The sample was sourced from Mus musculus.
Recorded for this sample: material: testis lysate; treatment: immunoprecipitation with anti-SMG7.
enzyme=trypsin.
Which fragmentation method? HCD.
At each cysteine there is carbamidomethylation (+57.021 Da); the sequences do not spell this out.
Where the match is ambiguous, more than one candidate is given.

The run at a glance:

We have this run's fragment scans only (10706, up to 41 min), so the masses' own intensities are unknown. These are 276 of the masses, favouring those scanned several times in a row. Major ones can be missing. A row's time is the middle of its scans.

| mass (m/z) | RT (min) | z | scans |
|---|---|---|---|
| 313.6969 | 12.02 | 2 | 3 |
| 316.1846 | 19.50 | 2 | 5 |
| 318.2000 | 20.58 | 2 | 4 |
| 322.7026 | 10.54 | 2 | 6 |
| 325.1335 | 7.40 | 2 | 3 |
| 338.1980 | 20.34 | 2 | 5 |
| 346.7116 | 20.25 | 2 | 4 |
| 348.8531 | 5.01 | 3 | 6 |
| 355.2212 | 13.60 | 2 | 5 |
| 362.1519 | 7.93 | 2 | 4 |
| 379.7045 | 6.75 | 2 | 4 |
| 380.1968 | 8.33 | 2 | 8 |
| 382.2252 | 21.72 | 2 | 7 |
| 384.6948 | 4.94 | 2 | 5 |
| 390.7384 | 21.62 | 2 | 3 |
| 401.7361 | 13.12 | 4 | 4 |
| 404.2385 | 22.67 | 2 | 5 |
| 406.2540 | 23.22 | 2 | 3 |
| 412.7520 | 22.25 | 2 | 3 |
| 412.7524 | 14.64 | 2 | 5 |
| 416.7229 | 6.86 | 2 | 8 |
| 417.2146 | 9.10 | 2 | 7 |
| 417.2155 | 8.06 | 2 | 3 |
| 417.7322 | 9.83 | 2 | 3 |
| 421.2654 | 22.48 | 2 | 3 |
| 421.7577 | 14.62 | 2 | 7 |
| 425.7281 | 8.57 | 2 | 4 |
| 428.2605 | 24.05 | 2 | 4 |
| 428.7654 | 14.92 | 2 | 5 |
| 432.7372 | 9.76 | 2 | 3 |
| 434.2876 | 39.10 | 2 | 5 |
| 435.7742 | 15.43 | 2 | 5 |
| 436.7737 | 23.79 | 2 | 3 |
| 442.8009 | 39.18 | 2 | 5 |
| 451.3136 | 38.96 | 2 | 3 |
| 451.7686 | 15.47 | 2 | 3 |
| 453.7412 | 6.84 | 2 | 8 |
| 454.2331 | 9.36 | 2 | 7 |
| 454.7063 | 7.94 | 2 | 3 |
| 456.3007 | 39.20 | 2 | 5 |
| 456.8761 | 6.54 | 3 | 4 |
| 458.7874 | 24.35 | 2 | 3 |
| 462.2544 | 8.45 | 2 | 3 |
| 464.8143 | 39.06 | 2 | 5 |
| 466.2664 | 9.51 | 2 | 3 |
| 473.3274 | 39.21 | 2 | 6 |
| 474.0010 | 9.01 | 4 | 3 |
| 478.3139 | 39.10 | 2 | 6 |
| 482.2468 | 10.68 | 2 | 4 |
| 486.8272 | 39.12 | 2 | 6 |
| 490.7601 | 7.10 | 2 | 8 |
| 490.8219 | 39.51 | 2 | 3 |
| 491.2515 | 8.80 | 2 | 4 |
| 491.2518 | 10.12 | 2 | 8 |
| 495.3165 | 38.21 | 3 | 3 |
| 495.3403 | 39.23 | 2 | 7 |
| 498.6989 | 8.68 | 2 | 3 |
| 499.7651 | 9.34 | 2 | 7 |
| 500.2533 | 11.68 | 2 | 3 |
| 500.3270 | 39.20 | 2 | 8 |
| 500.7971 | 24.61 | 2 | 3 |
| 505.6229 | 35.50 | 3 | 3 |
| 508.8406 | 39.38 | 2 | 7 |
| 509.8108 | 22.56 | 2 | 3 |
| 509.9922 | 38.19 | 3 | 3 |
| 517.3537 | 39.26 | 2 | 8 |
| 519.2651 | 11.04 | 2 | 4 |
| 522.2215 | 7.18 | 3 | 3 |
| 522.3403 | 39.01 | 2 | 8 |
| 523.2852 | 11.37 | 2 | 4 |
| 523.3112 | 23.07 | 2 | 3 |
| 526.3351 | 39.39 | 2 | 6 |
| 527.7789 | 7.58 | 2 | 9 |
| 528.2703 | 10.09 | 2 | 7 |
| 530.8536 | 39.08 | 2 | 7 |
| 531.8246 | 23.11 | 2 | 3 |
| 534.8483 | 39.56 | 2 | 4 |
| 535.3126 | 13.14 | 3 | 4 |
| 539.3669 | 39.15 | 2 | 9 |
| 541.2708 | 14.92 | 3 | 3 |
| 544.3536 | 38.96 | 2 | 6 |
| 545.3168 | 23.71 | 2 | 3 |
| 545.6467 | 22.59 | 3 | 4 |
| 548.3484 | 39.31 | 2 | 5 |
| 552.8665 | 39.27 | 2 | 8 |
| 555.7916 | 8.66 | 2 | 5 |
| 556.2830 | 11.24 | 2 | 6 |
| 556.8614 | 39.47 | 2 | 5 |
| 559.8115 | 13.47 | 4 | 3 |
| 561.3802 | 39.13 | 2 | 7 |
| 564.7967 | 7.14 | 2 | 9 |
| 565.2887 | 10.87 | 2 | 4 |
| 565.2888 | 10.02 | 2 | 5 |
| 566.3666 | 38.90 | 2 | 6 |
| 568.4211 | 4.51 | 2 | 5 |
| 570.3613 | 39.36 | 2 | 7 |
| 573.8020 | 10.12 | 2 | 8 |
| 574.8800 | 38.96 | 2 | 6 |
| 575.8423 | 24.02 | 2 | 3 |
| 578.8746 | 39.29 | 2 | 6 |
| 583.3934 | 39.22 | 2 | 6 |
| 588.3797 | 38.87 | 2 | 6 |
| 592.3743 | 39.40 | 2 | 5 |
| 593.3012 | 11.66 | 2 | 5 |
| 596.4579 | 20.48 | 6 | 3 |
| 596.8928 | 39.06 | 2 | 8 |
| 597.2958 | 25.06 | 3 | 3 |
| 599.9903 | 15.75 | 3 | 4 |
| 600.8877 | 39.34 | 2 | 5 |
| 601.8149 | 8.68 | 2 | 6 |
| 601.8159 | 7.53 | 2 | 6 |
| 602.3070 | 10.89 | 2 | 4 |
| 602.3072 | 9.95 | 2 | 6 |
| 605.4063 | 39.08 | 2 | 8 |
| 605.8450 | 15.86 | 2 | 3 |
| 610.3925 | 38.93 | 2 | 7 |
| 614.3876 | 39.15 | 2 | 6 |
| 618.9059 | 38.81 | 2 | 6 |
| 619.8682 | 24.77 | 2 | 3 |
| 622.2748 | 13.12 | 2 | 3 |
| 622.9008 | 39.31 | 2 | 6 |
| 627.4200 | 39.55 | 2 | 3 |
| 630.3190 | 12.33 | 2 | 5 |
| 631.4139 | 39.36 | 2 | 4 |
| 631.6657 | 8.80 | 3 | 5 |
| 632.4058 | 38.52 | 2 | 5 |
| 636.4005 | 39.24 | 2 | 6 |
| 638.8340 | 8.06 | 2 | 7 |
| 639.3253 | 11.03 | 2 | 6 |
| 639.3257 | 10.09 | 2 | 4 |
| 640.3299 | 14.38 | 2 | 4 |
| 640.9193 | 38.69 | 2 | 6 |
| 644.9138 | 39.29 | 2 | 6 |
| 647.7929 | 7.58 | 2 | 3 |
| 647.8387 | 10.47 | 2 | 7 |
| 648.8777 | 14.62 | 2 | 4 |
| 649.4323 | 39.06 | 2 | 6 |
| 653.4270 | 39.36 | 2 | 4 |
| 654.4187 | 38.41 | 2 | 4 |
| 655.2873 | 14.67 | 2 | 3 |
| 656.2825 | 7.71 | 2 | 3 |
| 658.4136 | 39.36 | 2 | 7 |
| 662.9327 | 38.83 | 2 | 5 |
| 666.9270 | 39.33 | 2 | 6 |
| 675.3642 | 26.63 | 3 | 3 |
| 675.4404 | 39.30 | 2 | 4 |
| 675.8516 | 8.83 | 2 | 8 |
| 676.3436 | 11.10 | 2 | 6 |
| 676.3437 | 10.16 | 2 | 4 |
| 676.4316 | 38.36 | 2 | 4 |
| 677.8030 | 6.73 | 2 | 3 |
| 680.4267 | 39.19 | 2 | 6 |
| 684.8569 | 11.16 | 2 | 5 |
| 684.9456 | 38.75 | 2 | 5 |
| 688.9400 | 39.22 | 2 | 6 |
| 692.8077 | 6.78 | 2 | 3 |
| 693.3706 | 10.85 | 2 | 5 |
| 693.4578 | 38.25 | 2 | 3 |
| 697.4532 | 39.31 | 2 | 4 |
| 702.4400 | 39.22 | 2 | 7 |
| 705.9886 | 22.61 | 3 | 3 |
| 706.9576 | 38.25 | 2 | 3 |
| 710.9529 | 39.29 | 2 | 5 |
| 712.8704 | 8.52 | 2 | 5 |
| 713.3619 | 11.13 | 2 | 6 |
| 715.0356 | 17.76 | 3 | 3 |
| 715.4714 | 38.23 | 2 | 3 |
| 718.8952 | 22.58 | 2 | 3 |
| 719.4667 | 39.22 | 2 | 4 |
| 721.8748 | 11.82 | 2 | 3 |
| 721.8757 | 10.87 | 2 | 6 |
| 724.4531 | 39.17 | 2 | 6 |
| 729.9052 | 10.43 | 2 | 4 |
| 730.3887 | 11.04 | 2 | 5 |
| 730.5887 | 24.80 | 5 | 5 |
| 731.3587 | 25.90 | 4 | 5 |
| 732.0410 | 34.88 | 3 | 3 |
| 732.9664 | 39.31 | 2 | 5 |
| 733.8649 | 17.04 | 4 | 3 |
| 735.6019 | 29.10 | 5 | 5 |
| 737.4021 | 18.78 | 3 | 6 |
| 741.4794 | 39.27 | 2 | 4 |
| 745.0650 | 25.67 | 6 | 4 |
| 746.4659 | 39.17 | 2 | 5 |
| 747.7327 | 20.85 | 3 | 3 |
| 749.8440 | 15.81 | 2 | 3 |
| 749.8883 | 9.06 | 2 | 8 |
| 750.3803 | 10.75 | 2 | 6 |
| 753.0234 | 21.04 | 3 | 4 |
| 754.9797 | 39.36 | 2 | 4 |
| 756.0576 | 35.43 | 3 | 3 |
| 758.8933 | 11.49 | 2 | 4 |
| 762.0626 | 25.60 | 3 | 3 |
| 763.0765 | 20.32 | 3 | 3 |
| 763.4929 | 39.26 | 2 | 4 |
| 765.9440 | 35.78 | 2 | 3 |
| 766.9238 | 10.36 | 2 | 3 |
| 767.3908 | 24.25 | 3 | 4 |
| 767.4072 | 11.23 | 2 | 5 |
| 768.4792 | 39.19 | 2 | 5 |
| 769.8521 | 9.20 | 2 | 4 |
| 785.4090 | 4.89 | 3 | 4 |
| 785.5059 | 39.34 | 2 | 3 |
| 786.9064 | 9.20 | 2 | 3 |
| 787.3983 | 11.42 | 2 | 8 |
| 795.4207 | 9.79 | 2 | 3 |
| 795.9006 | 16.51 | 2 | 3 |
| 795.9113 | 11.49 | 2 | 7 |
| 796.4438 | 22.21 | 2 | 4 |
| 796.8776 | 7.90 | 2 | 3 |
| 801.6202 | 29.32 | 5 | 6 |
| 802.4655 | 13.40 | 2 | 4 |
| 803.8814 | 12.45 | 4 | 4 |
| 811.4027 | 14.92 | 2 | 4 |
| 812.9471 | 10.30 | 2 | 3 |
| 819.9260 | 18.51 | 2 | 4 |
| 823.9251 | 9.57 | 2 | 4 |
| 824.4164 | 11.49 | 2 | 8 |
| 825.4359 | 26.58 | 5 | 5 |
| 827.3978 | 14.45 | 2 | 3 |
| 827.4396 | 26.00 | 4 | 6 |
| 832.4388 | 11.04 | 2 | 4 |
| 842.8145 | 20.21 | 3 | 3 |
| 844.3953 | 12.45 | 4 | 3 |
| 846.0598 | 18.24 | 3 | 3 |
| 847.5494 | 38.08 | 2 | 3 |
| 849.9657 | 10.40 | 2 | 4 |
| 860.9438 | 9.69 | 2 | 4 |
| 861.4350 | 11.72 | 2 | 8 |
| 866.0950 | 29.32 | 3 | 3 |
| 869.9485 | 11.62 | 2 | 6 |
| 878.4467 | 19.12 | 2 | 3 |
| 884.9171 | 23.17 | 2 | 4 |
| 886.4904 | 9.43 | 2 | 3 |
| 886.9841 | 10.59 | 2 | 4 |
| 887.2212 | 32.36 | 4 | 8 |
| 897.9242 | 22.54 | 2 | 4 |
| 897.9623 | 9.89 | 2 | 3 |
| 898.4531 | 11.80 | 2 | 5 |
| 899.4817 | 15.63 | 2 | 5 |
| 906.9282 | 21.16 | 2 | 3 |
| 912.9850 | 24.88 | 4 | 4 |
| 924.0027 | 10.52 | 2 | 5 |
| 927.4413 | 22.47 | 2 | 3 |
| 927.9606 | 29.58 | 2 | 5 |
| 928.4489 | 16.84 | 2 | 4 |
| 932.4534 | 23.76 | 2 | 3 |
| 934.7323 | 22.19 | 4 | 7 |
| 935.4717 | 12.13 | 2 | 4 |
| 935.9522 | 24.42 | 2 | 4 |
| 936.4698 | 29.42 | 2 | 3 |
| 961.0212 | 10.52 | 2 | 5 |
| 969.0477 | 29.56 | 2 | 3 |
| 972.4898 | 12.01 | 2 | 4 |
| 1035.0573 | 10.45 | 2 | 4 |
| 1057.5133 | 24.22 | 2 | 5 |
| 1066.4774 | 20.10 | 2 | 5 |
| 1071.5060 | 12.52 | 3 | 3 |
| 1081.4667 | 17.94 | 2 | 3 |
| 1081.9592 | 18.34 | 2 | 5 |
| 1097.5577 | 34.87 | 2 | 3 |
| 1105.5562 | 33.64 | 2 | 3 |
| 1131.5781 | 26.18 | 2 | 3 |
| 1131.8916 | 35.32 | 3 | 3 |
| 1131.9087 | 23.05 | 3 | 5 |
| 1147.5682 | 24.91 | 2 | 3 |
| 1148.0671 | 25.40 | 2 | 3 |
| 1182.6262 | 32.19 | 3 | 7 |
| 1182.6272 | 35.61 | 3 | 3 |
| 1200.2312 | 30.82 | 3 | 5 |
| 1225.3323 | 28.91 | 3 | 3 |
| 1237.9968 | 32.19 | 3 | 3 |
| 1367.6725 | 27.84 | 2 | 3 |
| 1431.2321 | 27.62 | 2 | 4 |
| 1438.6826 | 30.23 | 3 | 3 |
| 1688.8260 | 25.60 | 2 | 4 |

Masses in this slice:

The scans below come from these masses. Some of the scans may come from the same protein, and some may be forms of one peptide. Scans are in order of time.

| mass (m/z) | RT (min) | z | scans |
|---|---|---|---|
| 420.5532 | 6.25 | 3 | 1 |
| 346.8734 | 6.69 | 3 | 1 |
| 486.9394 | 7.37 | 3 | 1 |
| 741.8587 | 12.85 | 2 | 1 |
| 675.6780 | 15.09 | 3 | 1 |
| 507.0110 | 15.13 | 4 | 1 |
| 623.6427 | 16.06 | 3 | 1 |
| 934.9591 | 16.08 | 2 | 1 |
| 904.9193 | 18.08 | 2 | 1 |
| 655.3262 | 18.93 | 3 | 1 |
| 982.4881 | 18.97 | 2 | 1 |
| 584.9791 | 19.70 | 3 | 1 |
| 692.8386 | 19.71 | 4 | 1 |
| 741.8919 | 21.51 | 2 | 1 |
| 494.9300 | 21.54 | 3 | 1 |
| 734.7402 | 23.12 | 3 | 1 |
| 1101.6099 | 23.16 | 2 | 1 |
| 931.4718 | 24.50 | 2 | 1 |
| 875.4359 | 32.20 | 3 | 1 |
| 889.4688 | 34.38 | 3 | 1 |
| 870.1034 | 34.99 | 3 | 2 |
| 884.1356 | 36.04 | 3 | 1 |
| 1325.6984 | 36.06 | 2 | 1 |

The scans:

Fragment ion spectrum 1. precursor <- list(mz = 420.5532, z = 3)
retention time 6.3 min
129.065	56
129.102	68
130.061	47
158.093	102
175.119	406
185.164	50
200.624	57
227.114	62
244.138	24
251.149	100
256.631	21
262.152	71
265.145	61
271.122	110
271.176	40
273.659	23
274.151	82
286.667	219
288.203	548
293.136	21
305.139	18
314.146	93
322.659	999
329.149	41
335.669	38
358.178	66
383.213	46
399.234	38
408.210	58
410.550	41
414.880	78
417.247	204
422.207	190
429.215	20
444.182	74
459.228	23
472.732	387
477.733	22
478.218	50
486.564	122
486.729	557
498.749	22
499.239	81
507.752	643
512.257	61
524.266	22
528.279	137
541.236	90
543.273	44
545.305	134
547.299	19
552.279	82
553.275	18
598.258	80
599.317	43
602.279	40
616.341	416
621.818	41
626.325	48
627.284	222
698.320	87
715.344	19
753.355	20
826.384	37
Leading candidate: SRREDAQEIR - confident
Assigned peaks:
- y1-NH3, 158.093
- y1, 175.119
- b3++, 200.624
- b2-NH3, 227.114
- b2, 244.138
- b4-NH3++, 256.631
- b4++, 265.145
- y2-NH3, 271.176
- y2, 288.203
- b5-NH3++, 314.146
- b5++, 322.659
- b6++, 358.178
- b3-NH3, 383.213
- y3-H2O, 399.234
- parent-NH3+++, 414.880
- y3, 417.247
- b7++, 422.207
- b8-NH3++, 478.218
- b8++, 486.729
- b4-NH3, 512.257
- y4-NH3, 528.279
- b9++, 543.273
- y4, 545.305
- y5-NH3, 599.317
- y5, 616.341
- b5-NH3, 627.284
- b6-NH3, 698.320
- b6, 715.344
- b7-NH3, 826.384

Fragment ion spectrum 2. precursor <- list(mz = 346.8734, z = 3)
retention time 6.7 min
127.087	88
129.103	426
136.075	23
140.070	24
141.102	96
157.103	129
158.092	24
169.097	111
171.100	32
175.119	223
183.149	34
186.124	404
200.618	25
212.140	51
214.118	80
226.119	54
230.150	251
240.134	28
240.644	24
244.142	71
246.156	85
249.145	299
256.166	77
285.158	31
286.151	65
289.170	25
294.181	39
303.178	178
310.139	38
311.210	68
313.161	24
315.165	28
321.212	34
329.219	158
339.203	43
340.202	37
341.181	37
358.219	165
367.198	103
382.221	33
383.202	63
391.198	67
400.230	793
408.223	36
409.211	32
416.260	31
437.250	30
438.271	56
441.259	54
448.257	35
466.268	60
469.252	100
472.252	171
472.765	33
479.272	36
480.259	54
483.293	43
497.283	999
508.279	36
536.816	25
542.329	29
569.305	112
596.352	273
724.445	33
Leading candidate: NVTKVPPQR - confident
Assigned peaks:
- y1-NH3, 158.092
- y1, 175.119
- a2, 186.124
- y3++, 200.618
- int TK-H2O, 212.140
- b2, 214.118
- int PQ, 226.119
- int TK, 230.150
- y4++, 249.145
- y2-NH3, 286.151
- int VPP, 294.181
- y2, 303.178
- int VTK-H2O, 311.210
- b3, 315.165
- int VTK, 329.219
- y3-H2O, 382.221
- y3-NH3, 383.202
- y3, 400.230
- y4-H2O, 479.272
- y4-NH3, 480.259
- y4, 497.283
- b5, 542.329
- y5, 596.352
- y6, 724.445

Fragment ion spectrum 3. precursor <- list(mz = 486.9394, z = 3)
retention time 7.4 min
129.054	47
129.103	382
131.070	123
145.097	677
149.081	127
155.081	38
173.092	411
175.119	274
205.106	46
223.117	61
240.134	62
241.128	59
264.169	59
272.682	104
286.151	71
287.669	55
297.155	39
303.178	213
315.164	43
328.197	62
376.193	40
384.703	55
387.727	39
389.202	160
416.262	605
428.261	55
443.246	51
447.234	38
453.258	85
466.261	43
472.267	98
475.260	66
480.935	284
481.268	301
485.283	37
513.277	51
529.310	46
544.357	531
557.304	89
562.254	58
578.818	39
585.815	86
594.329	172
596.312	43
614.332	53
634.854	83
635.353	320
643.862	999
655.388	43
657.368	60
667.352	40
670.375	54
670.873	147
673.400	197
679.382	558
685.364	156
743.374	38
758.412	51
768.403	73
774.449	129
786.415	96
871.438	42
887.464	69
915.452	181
Leading candidate: TAVREQTEKLQR - confident
Assigned peaks:
- a2, 145.097
- b2-H2O, 155.081
- b2, 173.092
- y1, 175.119
- y4-NH3++, 264.169
- y4++, 272.682
- y2-NH3, 286.151
- y2, 303.178
- y5-H2O++, 328.197
- b7-H2O++, 384.703
- y6++, 387.727
- y3, 416.262
- b4, 428.261
- y7-NH3++, 443.246
- y11+++, 453.258
- parent-H2O+++, 480.935
- parent-NH3+++, 481.268
- b9-H2O++, 513.277
- a5, 529.310
- y4, 544.357
- b5, 557.304
- b10++, 578.818
- y9-NH3++, 585.815
- y9++, 594.329
- y10-H2O++, 634.854
- y10-NH3++, 635.353
- y10++, 643.862
- y5-H2O, 655.388
- a6, 657.368
- b6-H2O, 667.352
- y11-H2O++, 670.375
- y11-NH3++, 670.873
- y5, 673.400
- y11++, 679.382
- b6, 685.364
- a7, 758.412
- b7-H2O, 768.403
- y6, 774.449
- b7, 786.415
- a8, 887.464
- b8, 915.452

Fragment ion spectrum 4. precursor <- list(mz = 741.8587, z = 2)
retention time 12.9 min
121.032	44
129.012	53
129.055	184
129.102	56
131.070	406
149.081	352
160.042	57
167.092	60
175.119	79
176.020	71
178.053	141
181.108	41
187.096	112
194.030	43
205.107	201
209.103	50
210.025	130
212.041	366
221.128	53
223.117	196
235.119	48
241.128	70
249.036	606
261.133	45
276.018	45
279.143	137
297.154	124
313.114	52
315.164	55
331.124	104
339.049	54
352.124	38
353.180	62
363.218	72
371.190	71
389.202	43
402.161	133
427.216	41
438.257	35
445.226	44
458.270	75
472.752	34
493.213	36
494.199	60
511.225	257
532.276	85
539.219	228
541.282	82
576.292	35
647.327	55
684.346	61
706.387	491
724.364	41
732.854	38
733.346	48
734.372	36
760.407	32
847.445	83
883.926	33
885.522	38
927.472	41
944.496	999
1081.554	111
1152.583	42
Leading candidate: DSQAHPSLAICQR - confident
Assigned peaks:
- y1, 175.119
- b3-H2O, 313.114
- b3, 331.124
- b4, 402.161
- y8++, 472.752
- a5, 511.225
- y9-H2O++, 532.276
- b5, 539.219
- y9++, 541.282
- y4, 576.292
- y5, 647.327
- y12++, 684.346
- parent-H2O++, 732.854
- parent-NH3++, 733.346
- y6, 760.407
- y7, 847.445
- y8-NH3, 927.472
- y8, 944.496
- y9, 1081.554
- y10, 1152.583

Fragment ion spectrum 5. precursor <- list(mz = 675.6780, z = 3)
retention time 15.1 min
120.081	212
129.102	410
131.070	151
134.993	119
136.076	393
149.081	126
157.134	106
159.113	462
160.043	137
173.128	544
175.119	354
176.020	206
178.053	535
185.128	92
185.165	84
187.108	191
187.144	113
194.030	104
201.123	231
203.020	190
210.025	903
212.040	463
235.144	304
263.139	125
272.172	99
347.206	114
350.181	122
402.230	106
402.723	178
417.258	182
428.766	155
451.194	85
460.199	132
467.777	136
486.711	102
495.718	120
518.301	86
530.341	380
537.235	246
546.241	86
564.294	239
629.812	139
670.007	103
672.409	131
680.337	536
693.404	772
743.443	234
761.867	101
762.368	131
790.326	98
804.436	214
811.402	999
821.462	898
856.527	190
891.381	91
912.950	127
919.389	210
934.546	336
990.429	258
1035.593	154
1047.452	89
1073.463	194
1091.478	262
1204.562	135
Leading candidate: TVGRECSEATLQYLNKR - confident
Assigned peaks:
- immonium Y, 136.076
- a2, 173.128
- y1, 175.119
- b2, 201.123
- b5-H2O++, 263.139
- y5++, 347.206
- y6-NH3++, 402.723
- y3, 417.258
- b8-H2O++, 451.194
- b8++, 460.199
- y7++, 467.777
- b9-H2O++, 486.711
- b9++, 495.718
- y8++, 518.301
- y4, 530.341
- b10-H2O++, 537.235
- b10++, 546.241
- parent-NH3+++, 670.007
- y5, 693.404
- y6-NH3, 804.436
- y6, 821.462
- y15++, 912.950
- b8, 919.389
- y7, 934.546
- b9, 990.429
- y8, 1035.593
- b10-H2O, 1073.463
- b10, 1091.478
- b11, 1204.562

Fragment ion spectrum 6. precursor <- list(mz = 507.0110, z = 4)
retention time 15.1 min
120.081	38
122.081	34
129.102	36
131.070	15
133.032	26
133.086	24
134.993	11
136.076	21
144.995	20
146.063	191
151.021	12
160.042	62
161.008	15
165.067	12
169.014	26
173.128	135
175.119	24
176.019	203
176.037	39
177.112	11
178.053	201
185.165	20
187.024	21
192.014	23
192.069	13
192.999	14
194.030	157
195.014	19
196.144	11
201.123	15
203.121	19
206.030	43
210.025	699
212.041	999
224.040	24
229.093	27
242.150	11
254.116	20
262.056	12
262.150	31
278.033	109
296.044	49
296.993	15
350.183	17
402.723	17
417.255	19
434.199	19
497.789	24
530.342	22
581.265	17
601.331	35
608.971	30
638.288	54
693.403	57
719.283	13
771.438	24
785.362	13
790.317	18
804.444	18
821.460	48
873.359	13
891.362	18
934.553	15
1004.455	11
The same neutral mass as scan 5, at another charge and at about the same time. Shared peaks include that scan's b2, y1, y3, y4, y5, y6 and y7.
Leading candidate: TVGRECSEATLQYLNKR - fairly confident
Assigned peaks:
- immonium Y, 136.076
- a2, 173.128
- y1, 175.119
- b2, 201.123
- y6-NH3++, 402.723
- y3, 417.255
- y4, 530.342
- y15+++, 608.971
- y5, 693.403
- y6, 821.460
- y7, 934.553

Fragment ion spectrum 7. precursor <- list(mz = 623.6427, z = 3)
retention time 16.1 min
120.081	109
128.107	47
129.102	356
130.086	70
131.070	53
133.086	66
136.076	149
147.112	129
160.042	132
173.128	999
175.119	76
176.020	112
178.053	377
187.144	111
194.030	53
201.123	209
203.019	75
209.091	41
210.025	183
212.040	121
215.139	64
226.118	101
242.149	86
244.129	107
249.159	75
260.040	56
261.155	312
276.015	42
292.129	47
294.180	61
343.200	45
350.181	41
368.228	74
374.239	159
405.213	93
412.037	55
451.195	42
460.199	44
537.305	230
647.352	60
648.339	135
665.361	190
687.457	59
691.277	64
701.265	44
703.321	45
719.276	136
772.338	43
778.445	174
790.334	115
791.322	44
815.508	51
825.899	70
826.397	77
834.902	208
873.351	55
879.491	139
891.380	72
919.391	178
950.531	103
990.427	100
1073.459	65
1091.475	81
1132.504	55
Relative to scan 5, the neutral mass is about 156.11 Da lighter. Shared peaks include scan 5's b2, b8, b8++, b9 and b10. Shifted by that mass: that scan's y3 to 261.155 (y2 here), y4 to 374.239 (y3 here), y5 to 537.305 (y4 here), y6 to 665.361 (y5 here), y7 to 778.445 (y6 here).
Leading candidate: TVGRECSEATLQYLNK - confident
Assigned peaks:
- y1-H2O, 129.102
- y1-NH3, 130.086
- immonium Y, 136.076
- y1, 147.112
- a2, 173.128
- int TL-CO, 187.144
- b2, 201.123
- int TL, 215.139
- int LQ, 242.149
- y2-NH3, 244.129
- y2, 261.155
- int QY, 292.129
- y3, 374.239
- int LQY, 405.213
- b8-H2O++, 451.195
- b8++, 460.199
- y4, 537.305
- y5-NH3, 648.339
- y5, 665.361
- b6, 703.321
- b7-H2O, 772.338
- y6, 778.445
- y14-H2O++, 825.899
- y14-NH3++, 826.397
- y14++, 834.902
- y7, 879.491
- b8, 919.391
- y8, 950.531
- b9, 990.427
- b10-H2O, 1073.459
- b10, 1091.475

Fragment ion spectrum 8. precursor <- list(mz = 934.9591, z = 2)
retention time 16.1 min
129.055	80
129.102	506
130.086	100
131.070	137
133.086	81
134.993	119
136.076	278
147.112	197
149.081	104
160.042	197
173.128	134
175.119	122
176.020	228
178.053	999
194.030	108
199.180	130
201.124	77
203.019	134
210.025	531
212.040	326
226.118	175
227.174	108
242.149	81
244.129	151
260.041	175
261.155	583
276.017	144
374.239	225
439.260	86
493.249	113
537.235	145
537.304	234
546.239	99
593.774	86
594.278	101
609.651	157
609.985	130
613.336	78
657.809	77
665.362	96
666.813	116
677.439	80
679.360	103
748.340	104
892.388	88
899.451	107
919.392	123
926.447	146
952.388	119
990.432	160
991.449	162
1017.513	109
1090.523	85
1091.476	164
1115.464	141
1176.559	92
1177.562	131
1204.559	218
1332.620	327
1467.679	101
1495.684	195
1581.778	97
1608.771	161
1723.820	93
The same neutral mass as scan 7, at another charge and at about the same time. Recurring here: that scan's b8, b9, b10, y1, y2, y3, y4 and y5.
Leading candidate: TVGRECSEATLQYLNK - confident
Assigned peaks:
- y1-H2O, 129.102
- y1-NH3, 130.086
- immonium Y, 136.076
- y1, 147.112
- a2, 173.128
- b2, 201.124
- y2-NH3, 244.129
- y2, 261.155
- y3, 374.239
- b10-H2O++, 537.235
- y4, 537.304
- b10++, 546.239
- b11-H2O++, 593.774
- b11-H2O++ isotope, 594.278
- b12-H2O++, 657.809
- y5, 665.362
- b12++, 666.813
- b13++, 748.340
- b8, 919.392
- parent-NH3++, 926.447
- b9, 990.432
- b10, 1091.476
- a11, 1176.559
- a11 isotope, 1177.562
- b11, 1204.559
- b12, 1332.620
- a13, 1467.679
- b13, 1495.684
- b14, 1608.771

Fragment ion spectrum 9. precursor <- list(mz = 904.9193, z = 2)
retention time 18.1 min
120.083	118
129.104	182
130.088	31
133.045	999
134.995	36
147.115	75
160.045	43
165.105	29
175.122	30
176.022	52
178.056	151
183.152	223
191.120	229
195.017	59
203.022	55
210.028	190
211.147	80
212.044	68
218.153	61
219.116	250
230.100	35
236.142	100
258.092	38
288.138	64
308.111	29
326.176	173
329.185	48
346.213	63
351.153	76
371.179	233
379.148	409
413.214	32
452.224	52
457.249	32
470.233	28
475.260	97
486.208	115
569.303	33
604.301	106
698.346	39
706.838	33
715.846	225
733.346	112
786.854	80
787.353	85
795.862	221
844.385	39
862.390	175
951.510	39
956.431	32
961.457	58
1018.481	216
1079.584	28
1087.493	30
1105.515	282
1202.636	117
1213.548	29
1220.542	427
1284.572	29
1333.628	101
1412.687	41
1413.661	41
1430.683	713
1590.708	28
Leading candidate: AFCPIDSGVEEEEQAK - fairly confident
Assigned peaks:
- immonium F, 120.083
- y1-H2O, 129.104
- y1-NH3, 130.088
- immonium C(cam), 133.045
- y1, 147.115
- int PI-CO, 183.152
- a2, 191.120
- int PI, 211.147
- y2, 218.153
- b2, 219.116
- int CP-CO, 230.100
- int CP, 258.092
- int FC, 308.111
- int PID, 326.176
- y3-NH3, 329.185
- y3, 346.213
- a3, 351.153
- int CPI, 371.179
- b3, 379.148
- y4-H2O, 457.249
- int PIDSG, 470.233
- y4, 475.260
- int CPID, 486.208
- int PIDSGV, 569.303
- y5, 604.301
- y13-H2O++, 706.838
- y13++, 715.846
- y6, 733.346
- y14-H2O++, 786.854
- y14-NH3++, 787.353
- y14++, 795.862
- y7-H2O, 844.385
- y7, 862.390
- y8, 961.457
- y9, 1018.481
- y10, 1105.515
- y11, 1220.542
- y12, 1333.628
- y13-NH3, 1413.661
- y13, 1430.683
- y14, 1590.708

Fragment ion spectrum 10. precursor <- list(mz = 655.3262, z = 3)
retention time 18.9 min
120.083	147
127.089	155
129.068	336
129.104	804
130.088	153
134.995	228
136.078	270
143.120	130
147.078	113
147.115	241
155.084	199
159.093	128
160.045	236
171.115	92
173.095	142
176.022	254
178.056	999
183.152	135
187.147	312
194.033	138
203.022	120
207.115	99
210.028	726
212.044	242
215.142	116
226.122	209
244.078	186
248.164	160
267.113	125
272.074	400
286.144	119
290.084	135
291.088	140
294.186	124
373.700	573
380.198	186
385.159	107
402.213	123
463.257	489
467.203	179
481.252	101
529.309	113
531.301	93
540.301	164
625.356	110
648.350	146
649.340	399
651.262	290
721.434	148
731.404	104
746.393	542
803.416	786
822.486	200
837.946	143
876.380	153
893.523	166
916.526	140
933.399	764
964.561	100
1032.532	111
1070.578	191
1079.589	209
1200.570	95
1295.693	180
Leading candidate: ECLEHPQGPLGPWSQTK - fairly confident
Assigned peaks:
- int GP-CO, 127.089
- y1-H2O, 129.104
- y1-NH3, 130.088
- int LG-CO, 143.120
- y1, 147.115
- int GP, 155.084
- immonium W, 159.093
- int LG, 171.115
- int PQ, 226.122
- y2, 248.164
- int EH, 267.113
- b2-H2O, 272.074
- b2, 290.084
- y6++, 373.700
- int LEH, 380.198
- b3-H2O, 385.159
- y7++, 402.213
- y4, 463.257
- b8-H2O++, 467.203
- y12++, 648.350
- y5, 649.340
- b5-H2O, 651.262
- y6, 746.393
- y7, 803.416
- y15++, 837.946
- b7-H2O, 876.380
- b8-H2O, 933.399
- y10, 1070.578
- b11-H2O, 1200.570
- y12, 1295.693

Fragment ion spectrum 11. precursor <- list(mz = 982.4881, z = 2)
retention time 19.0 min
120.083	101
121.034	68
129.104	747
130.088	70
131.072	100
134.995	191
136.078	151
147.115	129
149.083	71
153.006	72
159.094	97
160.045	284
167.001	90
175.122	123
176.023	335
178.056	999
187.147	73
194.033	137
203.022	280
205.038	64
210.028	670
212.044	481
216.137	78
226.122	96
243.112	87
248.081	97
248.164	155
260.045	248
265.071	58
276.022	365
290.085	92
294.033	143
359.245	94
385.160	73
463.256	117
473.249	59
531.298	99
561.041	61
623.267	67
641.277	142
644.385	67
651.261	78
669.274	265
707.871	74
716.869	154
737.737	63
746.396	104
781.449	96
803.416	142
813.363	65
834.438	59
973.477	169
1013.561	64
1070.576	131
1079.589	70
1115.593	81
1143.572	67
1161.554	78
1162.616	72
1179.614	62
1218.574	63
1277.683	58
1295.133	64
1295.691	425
Same neutral mass as scan 10, in a different charge state and at about the same time. The peaks in common include scan 10's b2, y1, y2, y4, y6, y7, y10 and y12.
Leading candidate: ECLEHPQGPLGPWSQTK - fairly confident
Assigned peaks:
- y1-H2O, 129.104
- y1-NH3, 130.088
- y1, 147.115
- immonium W, 159.094
- y2, 248.164
- b2, 290.085
- b3-H2O, 385.160
- y4, 463.256
- a5, 641.277
- b5-H2O, 651.261
- b5, 669.274
- y13-H2O++, 707.871
- y6, 746.396
- y7, 803.416
- parent-H2O++, 973.477
- y9, 1013.561
- y10, 1070.576
- b10, 1161.554
- b11, 1218.574
- y12-H2O, 1277.683
- y12, 1295.691

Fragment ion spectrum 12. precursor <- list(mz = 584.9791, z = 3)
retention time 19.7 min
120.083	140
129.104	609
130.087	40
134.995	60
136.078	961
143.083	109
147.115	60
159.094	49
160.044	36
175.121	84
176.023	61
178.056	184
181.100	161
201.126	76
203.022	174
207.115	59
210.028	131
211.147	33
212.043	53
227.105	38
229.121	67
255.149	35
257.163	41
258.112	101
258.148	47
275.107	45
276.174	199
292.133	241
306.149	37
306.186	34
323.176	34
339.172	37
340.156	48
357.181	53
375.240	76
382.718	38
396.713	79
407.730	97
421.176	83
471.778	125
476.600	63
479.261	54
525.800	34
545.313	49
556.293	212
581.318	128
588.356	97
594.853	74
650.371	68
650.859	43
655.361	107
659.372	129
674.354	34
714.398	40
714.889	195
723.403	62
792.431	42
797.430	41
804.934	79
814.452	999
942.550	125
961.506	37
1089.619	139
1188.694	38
Leading candidate: NRGLDVHIQQWMQK - fairly confident
Assigned peaks:
- y1-H2O, 129.104
- y1-NH3, 130.087
- y1, 147.115
- immonium W, 159.094
- y2-H2O, 257.163
- y2-NH3, 258.148
- b7++, 396.713
- b5, 556.293
- b10++, 581.318
- b6, 655.361
- b11++, 674.354
- b7, 792.431
- y7, 961.506

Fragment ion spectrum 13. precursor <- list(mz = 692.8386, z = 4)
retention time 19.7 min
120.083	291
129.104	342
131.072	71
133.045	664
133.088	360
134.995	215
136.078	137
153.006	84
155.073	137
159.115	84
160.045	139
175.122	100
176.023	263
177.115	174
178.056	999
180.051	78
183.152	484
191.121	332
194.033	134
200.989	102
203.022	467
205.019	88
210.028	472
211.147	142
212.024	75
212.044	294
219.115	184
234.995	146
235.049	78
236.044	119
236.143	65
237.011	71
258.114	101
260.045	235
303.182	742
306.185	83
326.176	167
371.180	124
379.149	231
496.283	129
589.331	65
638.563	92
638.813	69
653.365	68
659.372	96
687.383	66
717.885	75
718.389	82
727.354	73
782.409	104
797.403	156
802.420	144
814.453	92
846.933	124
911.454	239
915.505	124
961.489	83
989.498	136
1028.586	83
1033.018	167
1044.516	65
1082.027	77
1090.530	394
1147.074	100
Leading candidate: AFCPIDSGVEEEEQAKALGYRDQR - fairly confident
Assigned peaks:
- immonium F, 120.083
- immonium C(cam), 133.045
- immonium Y, 136.078
- y1, 175.122
- a2, 191.121
- b2, 219.115
- y2, 303.182
- int PID, 326.176
- int CPI, 371.180
- b3, 379.149
- y10++, 589.331
- y11++, 653.365
- y12++, 717.885
- y12++ isotope, 718.389
- y19+++, 727.354
- y13++, 782.409
- y21+++, 797.403
- y14++, 846.933
- y15++, 911.454
- y17++, 989.498
- y18++, 1033.018
- y19-NH3++, 1082.027
- y19++, 1090.530
- y20++, 1147.074

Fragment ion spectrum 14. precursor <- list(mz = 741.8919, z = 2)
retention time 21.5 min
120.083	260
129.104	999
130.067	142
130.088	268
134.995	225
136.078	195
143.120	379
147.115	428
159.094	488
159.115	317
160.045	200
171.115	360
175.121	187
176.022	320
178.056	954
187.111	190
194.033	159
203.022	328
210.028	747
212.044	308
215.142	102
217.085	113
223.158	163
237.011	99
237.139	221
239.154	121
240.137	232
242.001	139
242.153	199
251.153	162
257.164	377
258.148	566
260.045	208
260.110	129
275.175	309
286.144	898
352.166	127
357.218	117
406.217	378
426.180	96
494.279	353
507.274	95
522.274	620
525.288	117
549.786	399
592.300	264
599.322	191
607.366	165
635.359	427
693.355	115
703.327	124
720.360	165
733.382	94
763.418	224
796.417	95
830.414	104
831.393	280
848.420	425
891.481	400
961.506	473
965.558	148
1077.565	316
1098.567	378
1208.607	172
Compared with scan 12, this peptide measures about 270.15 Da lighter. Shared peaks include scan 12's y1 and y7. Moved by the same mass: that scan's b5 to 286.144 (b3 here), b7 to 522.274 (b5 here).
Leading candidate: GLDVHIQQWMQK - fairly confident
Assigned peaks:
- y1-H2O, 129.104
- y1-NH3, 130.088
- a2, 143.120
- y1, 147.115
- immonium W, 159.094
- b2, 171.115
- int HI-CO, 223.158
- int VH, 237.139
- int IQ, 242.153
- int HI, 251.153
- y2-H2O, 257.164
- a3, 258.148
- int MQ, 260.110
- y2, 275.175
- b3, 286.144
- int DVH, 352.166
- y3, 406.217
- a5, 494.279
- int HIQQ, 507.274
- b5, 522.274
- y8++, 549.786
- y4, 592.300
- y9++, 599.322
- a6, 607.366
- b6, 635.359
- y5-NH3, 703.327
- y5, 720.360
- parent-NH3++, 733.382
- b7, 763.418
- y6-NH3, 831.393
- y6, 848.420
- b8, 891.481
- y7, 961.506
- b9, 1077.565
- y8, 1098.567
- b10, 1208.607

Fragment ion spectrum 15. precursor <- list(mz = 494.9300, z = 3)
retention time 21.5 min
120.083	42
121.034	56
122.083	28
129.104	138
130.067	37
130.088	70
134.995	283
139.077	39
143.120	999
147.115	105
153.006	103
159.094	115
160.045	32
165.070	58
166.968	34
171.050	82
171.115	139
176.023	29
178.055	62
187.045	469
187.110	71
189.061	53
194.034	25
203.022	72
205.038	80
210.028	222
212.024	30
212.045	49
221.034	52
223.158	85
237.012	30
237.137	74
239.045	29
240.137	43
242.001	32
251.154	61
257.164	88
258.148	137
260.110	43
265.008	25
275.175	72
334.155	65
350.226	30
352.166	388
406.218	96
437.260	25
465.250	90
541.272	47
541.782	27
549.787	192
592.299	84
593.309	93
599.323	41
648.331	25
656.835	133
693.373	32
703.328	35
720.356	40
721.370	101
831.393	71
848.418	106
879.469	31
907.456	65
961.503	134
Same neutral mass as scan 14, at another charge and at about the same time. Recurring here: scan 14's y2, y3, y4, y5, y6, y7, y8++ and y9++.
Leading candidate: GLDVHIQQWMQK - fairly confident
Assigned peaks:
- y1-H2O, 129.104
- y1-NH3, 130.088
- a2, 143.120
- y1, 147.115
- immonium W, 159.094
- b2, 171.115
- int HI-CO, 223.158
- int VH, 237.137
- int HI, 251.154
- y2-H2O, 257.164
- a3, 258.148
- int MQ, 260.110
- y2, 275.175
- int VHI, 350.226
- y5-NH3++, 352.166
- y3, 406.218
- int LDVH, 465.250
- y8-NH3++, 541.272
- y8++, 549.787
- y4, 592.299
- y9++, 599.323
- y10++, 656.835
- y5-NH3, 703.328
- y5, 720.356
- y6-NH3, 831.393
- y6, 848.418
- y7, 961.503

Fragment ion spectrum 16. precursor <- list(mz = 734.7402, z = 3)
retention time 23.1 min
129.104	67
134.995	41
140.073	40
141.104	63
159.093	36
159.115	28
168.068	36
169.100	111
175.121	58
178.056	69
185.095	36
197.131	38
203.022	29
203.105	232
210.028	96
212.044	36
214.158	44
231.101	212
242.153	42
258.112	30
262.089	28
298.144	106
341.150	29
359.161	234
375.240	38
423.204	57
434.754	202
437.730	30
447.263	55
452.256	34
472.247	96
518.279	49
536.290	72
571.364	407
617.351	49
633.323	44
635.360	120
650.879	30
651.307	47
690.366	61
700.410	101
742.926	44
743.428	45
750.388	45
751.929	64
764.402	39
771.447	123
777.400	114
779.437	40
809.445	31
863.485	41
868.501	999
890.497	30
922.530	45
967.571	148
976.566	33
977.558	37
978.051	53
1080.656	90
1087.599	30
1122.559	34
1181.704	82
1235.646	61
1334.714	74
Leading candidate: TEQLLDPSHTLVPAEPVSLR - fairly confident
Assigned peaks:
- int PA-CO, 141.104
- int PA, 169.100
- y1, 175.121
- int PS, 185.095
- int VP, 197.131
- a2, 203.105
- int QL-CO, 214.158
- b2, 231.101
- int QL, 242.153
- int EQ, 258.112
- int PAE, 298.144
- b3-H2O, 341.150
- b3, 359.161
- y3, 375.240
- int PSHT, 423.204
- y8++, 434.754
- b4, 472.247
- int PSHTL, 536.290
- y5, 571.364
- int PSHTLV, 635.360
- y12-H2O++, 650.879
- y6, 700.410
- y14-H2O++, 742.926
- y14-H2O++ isotope, 743.428
- y14++, 751.929
- y7, 771.447
- y15++, 809.445
- y8, 868.501
- y17++, 922.530
- y9, 967.571
- y18-H2O++, 977.558
- y18-NH3++, 978.051
- y10, 1080.656
- b10, 1122.559
- y11, 1181.704
- b11, 1235.646
- b12, 1334.714

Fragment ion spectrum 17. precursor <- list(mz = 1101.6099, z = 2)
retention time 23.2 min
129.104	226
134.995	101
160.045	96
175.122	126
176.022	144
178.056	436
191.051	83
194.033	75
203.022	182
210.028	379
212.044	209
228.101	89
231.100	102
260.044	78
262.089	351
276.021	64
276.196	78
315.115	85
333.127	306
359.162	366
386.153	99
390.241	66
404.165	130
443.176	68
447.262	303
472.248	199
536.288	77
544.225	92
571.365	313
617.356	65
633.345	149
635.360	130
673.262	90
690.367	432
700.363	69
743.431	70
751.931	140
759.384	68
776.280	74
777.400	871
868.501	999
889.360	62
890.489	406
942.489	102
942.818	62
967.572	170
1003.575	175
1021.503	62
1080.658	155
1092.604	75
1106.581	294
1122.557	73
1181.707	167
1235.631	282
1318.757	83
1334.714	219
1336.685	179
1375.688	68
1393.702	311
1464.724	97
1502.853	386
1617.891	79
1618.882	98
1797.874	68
The same neutral mass as scan 16, in a different charge state and at about the same time. Recurring here: scan 16's b12, y1, y5, y8, y9, y10, y11 and y14++.
Leading candidate: TEQLLDPSHTLVPAEPVSLR - fairly confident
Assigned peaks:
- y1, 175.122
- b2, 231.100
- b3, 359.162
- b4, 472.248
- int PSHTL, 536.288
- y5, 571.365
- int PSHTLV, 635.360
- b6, 700.363
- y14++, 751.931
- y8, 868.501
- y9, 967.572
- b9, 1021.503
- y10, 1080.658
- parent-H2O++, 1092.604
- b10, 1122.557
- y11, 1181.707
- y12, 1318.757
- b12, 1334.714
- y14, 1502.853
- y15, 1617.891
- y15 isotope, 1618.882

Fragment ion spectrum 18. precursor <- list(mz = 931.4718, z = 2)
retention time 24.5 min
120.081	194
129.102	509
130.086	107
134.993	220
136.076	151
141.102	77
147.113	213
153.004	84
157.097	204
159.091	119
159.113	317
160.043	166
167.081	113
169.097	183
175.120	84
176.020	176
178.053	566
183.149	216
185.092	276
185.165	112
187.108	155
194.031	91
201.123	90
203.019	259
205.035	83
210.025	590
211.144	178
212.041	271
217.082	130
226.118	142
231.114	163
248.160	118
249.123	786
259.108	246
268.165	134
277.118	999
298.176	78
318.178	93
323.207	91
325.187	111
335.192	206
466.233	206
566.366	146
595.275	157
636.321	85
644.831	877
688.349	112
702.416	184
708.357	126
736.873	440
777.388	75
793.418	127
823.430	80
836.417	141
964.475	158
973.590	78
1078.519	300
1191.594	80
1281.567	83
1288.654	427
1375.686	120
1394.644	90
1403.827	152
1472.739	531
Leading candidate: EFLPSPLNQQLEMSTK - confident
Assigned peaks:
- immonium F, 120.081
- y1-H2O, 129.102
- y1-NH3, 130.086
- y1, 147.113
- int PS-CO, 157.097
- int PS-H2O, 167.081
- int LP-CO, 183.149
- int PS, 185.092
- int LP, 211.144
- y2, 248.160
- a2, 249.123
- b2-H2O, 259.108
- b2, 277.118
- int LPS, 298.176
- int PLN, 325.187
- y3, 335.192
- y4, 466.233
- y5, 595.275
- y11-NH3++, 636.321
- y11++, 644.831
- y12++, 688.349
- y6, 708.357
- y13++, 736.873
- y14++, 793.418
- y7, 836.417
- y8, 964.475
- y9, 1078.519
- y10, 1191.594
- y11, 1288.654
- y12, 1375.686
- y13, 1472.739

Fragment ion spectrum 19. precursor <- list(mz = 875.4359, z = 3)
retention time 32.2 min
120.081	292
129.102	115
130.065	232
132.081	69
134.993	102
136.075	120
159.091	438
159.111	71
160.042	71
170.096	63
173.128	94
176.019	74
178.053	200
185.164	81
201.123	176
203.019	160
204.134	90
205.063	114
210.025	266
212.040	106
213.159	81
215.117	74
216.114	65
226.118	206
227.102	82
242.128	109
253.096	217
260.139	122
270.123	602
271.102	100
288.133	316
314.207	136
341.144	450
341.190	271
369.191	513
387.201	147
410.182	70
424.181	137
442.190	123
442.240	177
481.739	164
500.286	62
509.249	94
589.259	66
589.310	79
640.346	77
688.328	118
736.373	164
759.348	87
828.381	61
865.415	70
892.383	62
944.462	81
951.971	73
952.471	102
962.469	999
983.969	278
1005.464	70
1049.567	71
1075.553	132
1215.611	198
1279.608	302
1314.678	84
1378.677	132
Leading candidate: WTVLSAPQDTFVGM[Oxidation]IPEFFTHGK - confident
Assigned peaks:
- immonium F, 120.081
- y1-H2O, 129.102
- immonium W, 159.091
- int TV-CO, 173.128
- int VL-CO, 185.164
- int TV, 201.123
- y2, 204.134
- int GM[Oxidation], 205.063
- int VL, 213.159
- int PQ, 226.118
- int PE, 227.102
- a2, 260.139
- b2-H2O, 270.123
- b2, 288.133
- int TVL, 314.207
- int PQD, 341.144
- y3, 341.190
- b3-H2O, 369.191
- b3, 387.201
- int PQDT, 442.190
- y4, 442.240
- y8++, 481.739
- b4, 500.286
- int PQDTF, 589.259
- y5, 589.310
- b6-H2O, 640.346
- int PQDTFV, 688.328
- y6, 736.373
- int PEFFTH, 759.348
- y7, 865.415
- y8-H2O, 944.462
- y17-CH4SO++, 951.971
- y17-CH4SO++ isotope, 952.471
- y8, 962.469
- y17++, 983.969
- y9, 1075.553
- y11-CH4SO, 1215.611
- y11, 1279.608
- y12-CH4SO, 1314.678
- y12, 1378.677

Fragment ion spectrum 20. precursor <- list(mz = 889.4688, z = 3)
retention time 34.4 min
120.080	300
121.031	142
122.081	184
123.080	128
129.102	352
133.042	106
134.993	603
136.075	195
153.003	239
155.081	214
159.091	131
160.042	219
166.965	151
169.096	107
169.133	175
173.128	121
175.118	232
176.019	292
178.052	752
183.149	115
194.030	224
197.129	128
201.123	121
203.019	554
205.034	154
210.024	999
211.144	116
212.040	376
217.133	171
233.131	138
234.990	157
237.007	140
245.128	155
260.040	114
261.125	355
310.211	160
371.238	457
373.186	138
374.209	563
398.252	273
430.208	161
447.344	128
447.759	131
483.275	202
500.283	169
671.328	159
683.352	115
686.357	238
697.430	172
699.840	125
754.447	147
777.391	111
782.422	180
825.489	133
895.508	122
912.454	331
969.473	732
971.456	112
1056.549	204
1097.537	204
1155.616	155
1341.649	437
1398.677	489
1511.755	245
Leading candidate: M[Oxidation]LLPLLGACAVIGPFQGPEWEPVR - confident
Assigned peaks:
- immonium F, 120.080
- immonium C(cam), 133.042
- immonium W, 159.091
- y1, 175.118
- b2-CH4SO, 197.129
- a2, 233.131
- b2, 261.125
- b3-CH4SO, 310.211
- y3, 371.238
- int PFQ, 373.186
- b3, 374.209
- int GPFQ, 430.208
- y4, 500.283
- y11++, 671.328
- y5, 686.357
- b6, 697.430
- y12++, 699.840
- b7, 754.447
- b8, 825.489
- y7, 912.454
- y8, 969.473
- b10, 1056.549
- y9, 1097.537
- b11, 1155.616
- y11, 1341.649
- y12, 1398.677
- y13, 1511.755

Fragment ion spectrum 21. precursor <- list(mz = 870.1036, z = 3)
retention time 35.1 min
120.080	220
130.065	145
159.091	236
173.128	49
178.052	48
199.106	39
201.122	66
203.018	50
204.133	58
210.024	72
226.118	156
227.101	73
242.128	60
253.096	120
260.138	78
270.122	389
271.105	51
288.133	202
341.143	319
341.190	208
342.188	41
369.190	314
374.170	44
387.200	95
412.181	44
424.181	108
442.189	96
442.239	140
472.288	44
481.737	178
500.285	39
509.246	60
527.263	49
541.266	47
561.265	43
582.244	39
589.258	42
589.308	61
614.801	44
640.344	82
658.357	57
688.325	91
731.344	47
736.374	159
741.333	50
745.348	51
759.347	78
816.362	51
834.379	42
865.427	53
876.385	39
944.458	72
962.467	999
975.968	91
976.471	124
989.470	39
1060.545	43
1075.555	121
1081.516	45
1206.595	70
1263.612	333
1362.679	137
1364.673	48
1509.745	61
Compared with scan 19, this peptide measures about 16.00 Da lighter. The peaks in common include scan 19's y2, y3, y4, y5, y6, y8, y8++ and y9. Moved by the same mass, divided by the ion's charge: scan 19's y11 to 1263.612, y12 to 1362.679, y17++ to 975.968.
Leading candidate: WTVLSAPQDTFVGMIPEFFTHGK - confident
Assigned peaks:
- immonium F, 120.080
- immonium W, 159.091
- int TV-CO, 173.128
- int PE-CO, 199.106
- int TV, 201.122
- y2, 204.133
- int PQ, 226.118
- int PE, 227.101
- a2, 260.138
- b2-H2O, 270.122
- b2, 288.133
- int PQD, 341.143
- y3, 341.190
- b3-H2O, 369.190
- int PEF, 374.170
- b3, 387.200
- int APQD, 412.181
- int PQDT, 442.189
- y4, 442.239
- a4, 472.288
- y8++, 481.737
- b4, 500.285
- int PQDTF, 589.258
- y5, 589.308
- b6-H2O, 640.344
- b6, 658.357
- int PQDTFV, 688.325
- y6, 736.374
- int PEFFTH, 759.347
- y8-H2O, 944.458
- y8, 962.467
- y17++, 975.968
- y17++ isotope, 976.471
- y9, 1075.555
- b10-H2O, 1081.516
- y10, 1206.595
- y11, 1263.612
- y12, 1362.679
- y13, 1509.745

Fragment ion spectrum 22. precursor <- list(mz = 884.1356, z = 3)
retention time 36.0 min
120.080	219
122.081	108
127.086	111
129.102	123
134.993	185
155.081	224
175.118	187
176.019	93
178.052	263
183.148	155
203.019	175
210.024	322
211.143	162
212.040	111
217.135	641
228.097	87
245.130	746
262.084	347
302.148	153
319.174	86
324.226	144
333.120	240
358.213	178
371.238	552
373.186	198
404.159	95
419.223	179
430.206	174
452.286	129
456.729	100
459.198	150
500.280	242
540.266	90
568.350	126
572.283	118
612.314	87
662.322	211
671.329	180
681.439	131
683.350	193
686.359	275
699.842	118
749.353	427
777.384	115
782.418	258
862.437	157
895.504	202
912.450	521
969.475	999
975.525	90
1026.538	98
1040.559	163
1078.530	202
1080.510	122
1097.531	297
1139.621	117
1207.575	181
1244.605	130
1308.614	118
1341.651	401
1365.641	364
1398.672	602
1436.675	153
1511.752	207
Against scan 20, the neutral mass is about 16.00 Da lighter. The peaks in common include that scan's y7, y8, y9, y11, y11++, y12, y12++ and y13. Shifted by that mass: scan 20's b2 to 245.130, b3 to 358.213, b6 to 681.439, b10 to 1040.559, b11 to 1139.621.
Leading candidate: MLLPLLGACAVIGPFQGPEWEPVR - confident
Assigned peaks:
- immonium F, 120.080
- int GP-CO, 127.086
- int GP, 155.081
- y1, 175.118
- int LP-CO, 183.148
- int LP, 211.143
- a2, 217.135
- b2, 245.130
- int GPF, 302.148
- int LLP, 324.226
- b3, 358.213
- y3, 371.238
- int PFQ, 373.186
- int GPFQ, 430.206
- int PLLGA, 452.286
- y7++, 456.729
- y4, 500.280
- y9-H2O++, 540.266
- b5, 568.350
- int PLLGAC, 612.314
- y11-H2O++, 662.322
- y11++, 671.329
- b6, 681.439
- y5, 686.359
- y12++, 699.842
- y7, 912.450
- y8, 969.475
- b10, 1040.559
- y9-NH3, 1080.510
- y9, 1097.531
- b11, 1139.621
- y10, 1244.605
- y11, 1341.651
- y12, 1398.672
- y13, 1511.752

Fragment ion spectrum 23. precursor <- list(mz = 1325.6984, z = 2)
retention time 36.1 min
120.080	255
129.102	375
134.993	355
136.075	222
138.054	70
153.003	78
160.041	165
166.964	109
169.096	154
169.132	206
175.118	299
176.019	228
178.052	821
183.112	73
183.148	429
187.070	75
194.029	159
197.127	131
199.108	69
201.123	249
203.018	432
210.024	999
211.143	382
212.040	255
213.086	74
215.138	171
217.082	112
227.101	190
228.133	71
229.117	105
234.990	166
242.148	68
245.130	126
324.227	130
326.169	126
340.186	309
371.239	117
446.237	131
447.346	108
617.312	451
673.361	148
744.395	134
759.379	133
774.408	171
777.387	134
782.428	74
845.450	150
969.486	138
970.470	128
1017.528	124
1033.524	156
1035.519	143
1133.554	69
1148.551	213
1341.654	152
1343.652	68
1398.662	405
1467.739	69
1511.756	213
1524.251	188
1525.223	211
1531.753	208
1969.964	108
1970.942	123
Same neutral mass as scan 22, in a different charge state and at about the same time. The peaks in common include scan 22's b2, y1, y3, y8, y11, y12 and y13.
Leading candidate: MLLPLLGACAVIGPFQGPEWEPVR - fairly confident
Assigned peaks:
- immonium F, 120.080
- y1, 175.118
- b2, 245.130
- y3, 371.239
- y8, 969.486
- y19-NH3++, 1033.524
- y11, 1341.654
- y12, 1398.662
- y13, 1511.756
- y18, 1969.964

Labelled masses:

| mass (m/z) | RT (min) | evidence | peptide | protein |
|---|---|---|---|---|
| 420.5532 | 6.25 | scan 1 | SRREDAQEIR | RIKEN cDNA 4930407I10 gene (D3Z5T8) |
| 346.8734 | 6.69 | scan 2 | NVTKVPPQR | RIKEN cDNA 4930407I10 gene (D3Z5T8) |
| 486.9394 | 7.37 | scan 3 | TAVREQTEKLQR | RIKEN cDNA 4930407I10 gene (D3Z5T8) |
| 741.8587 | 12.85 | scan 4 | DSQAHPSLAICQR | RIKEN cDNA 4930407I10 gene (D3Z5T8) |
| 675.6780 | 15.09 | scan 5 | TVGRECSEATLQYLNKR | RIKEN cDNA 4930407I10 gene (D3Z5T8) |
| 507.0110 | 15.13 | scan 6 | TVGRECSEATLQYLNKR | RIKEN cDNA 4930407I10 gene (D3Z5T8) |
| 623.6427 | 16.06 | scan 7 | TVGRECSEATLQYLNK | RIKEN cDNA 4930407I10 gene (D3Z5T8) |
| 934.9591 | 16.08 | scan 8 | TVGRECSEATLQYLNK | RIKEN cDNA 4930407I10 gene (D3Z5T8) |
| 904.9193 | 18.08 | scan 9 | AFCPIDSGVEEEEQAK | RIKEN cDNA 4930407I10 gene (D3Z5T8) |
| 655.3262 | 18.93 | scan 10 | ECLEHPQGPLGPWSQTK | RIKEN cDNA 4930407I10 gene (D3Z5T8) |
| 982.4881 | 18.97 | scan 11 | ECLEHPQGPLGPWSQTK | RIKEN cDNA 4930407I10 gene (D3Z5T8) |
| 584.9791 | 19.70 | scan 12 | NRGLDVHIQQWMQK | RIKEN cDNA 4930407I10 gene (D3Z5T8) |
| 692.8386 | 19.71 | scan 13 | AFCPIDSGVEEEEQAKALGYRDQR | RIKEN cDNA 4930407I10 gene (D3Z5T8) |
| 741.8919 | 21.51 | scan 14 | GLDVHIQQWMQK | RIKEN cDNA 4930407I10 gene (D3Z5T8) |
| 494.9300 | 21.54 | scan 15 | GLDVHIQQWMQK | RIKEN cDNA 4930407I10 gene (D3Z5T8) |
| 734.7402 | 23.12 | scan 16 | TEQLLDPSHTLVPAEPVSLR | RIKEN cDNA 4930407I10 gene (D3Z5T8) |
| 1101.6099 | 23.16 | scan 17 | TEQLLDPSHTLVPAEPVSLR | RIKEN cDNA 4930407I10 gene (D3Z5T8) |
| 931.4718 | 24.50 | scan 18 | EFLPSPLNQQLEMSTK | RIKEN cDNA 4930407I10 gene (D3Z5T8) |
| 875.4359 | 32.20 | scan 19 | WTVLSAPQDTFVGM[Oxidation]IPEFFTHGK | RIKEN cDNA 4930407I10 gene (D3Z5T8) |
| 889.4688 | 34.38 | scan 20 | M[Oxidation]LLPLLGACAVIGPFQGPEWEPVR | RIKEN cDNA 4930407I10 gene (D3Z5T8) |
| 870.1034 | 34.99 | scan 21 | WTVLSAPQDTFVGMIPEFFTHGK | RIKEN cDNA 4930407I10 gene (D3Z5T8) |
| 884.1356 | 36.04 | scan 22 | MLLPLLGACAVIGPFQGPEWEPVR | RIKEN cDNA 4930407I10 gene (D3Z5T8) |
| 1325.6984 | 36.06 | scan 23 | MLLPLLGACAVIGPFQGPEWEPVR | RIKEN cDNA 4930407I10 gene (D3Z5T8) |

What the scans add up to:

- Scans 1, 2, 3, 4, 5, 6, 7, 8, 9, 10, 11, 12, 13, 14, 15, 16, 17, 18, 19, 20, 21, 22 and 23: 15 peptides of RIKEN cDNA 4930407I10 gene (4930407I10Rik, D3Z5T8). These scans cover residues 1-24, 67-112, 180-212, 237-286, 288-297, 301-324 and 347-358 of its 1512 residues.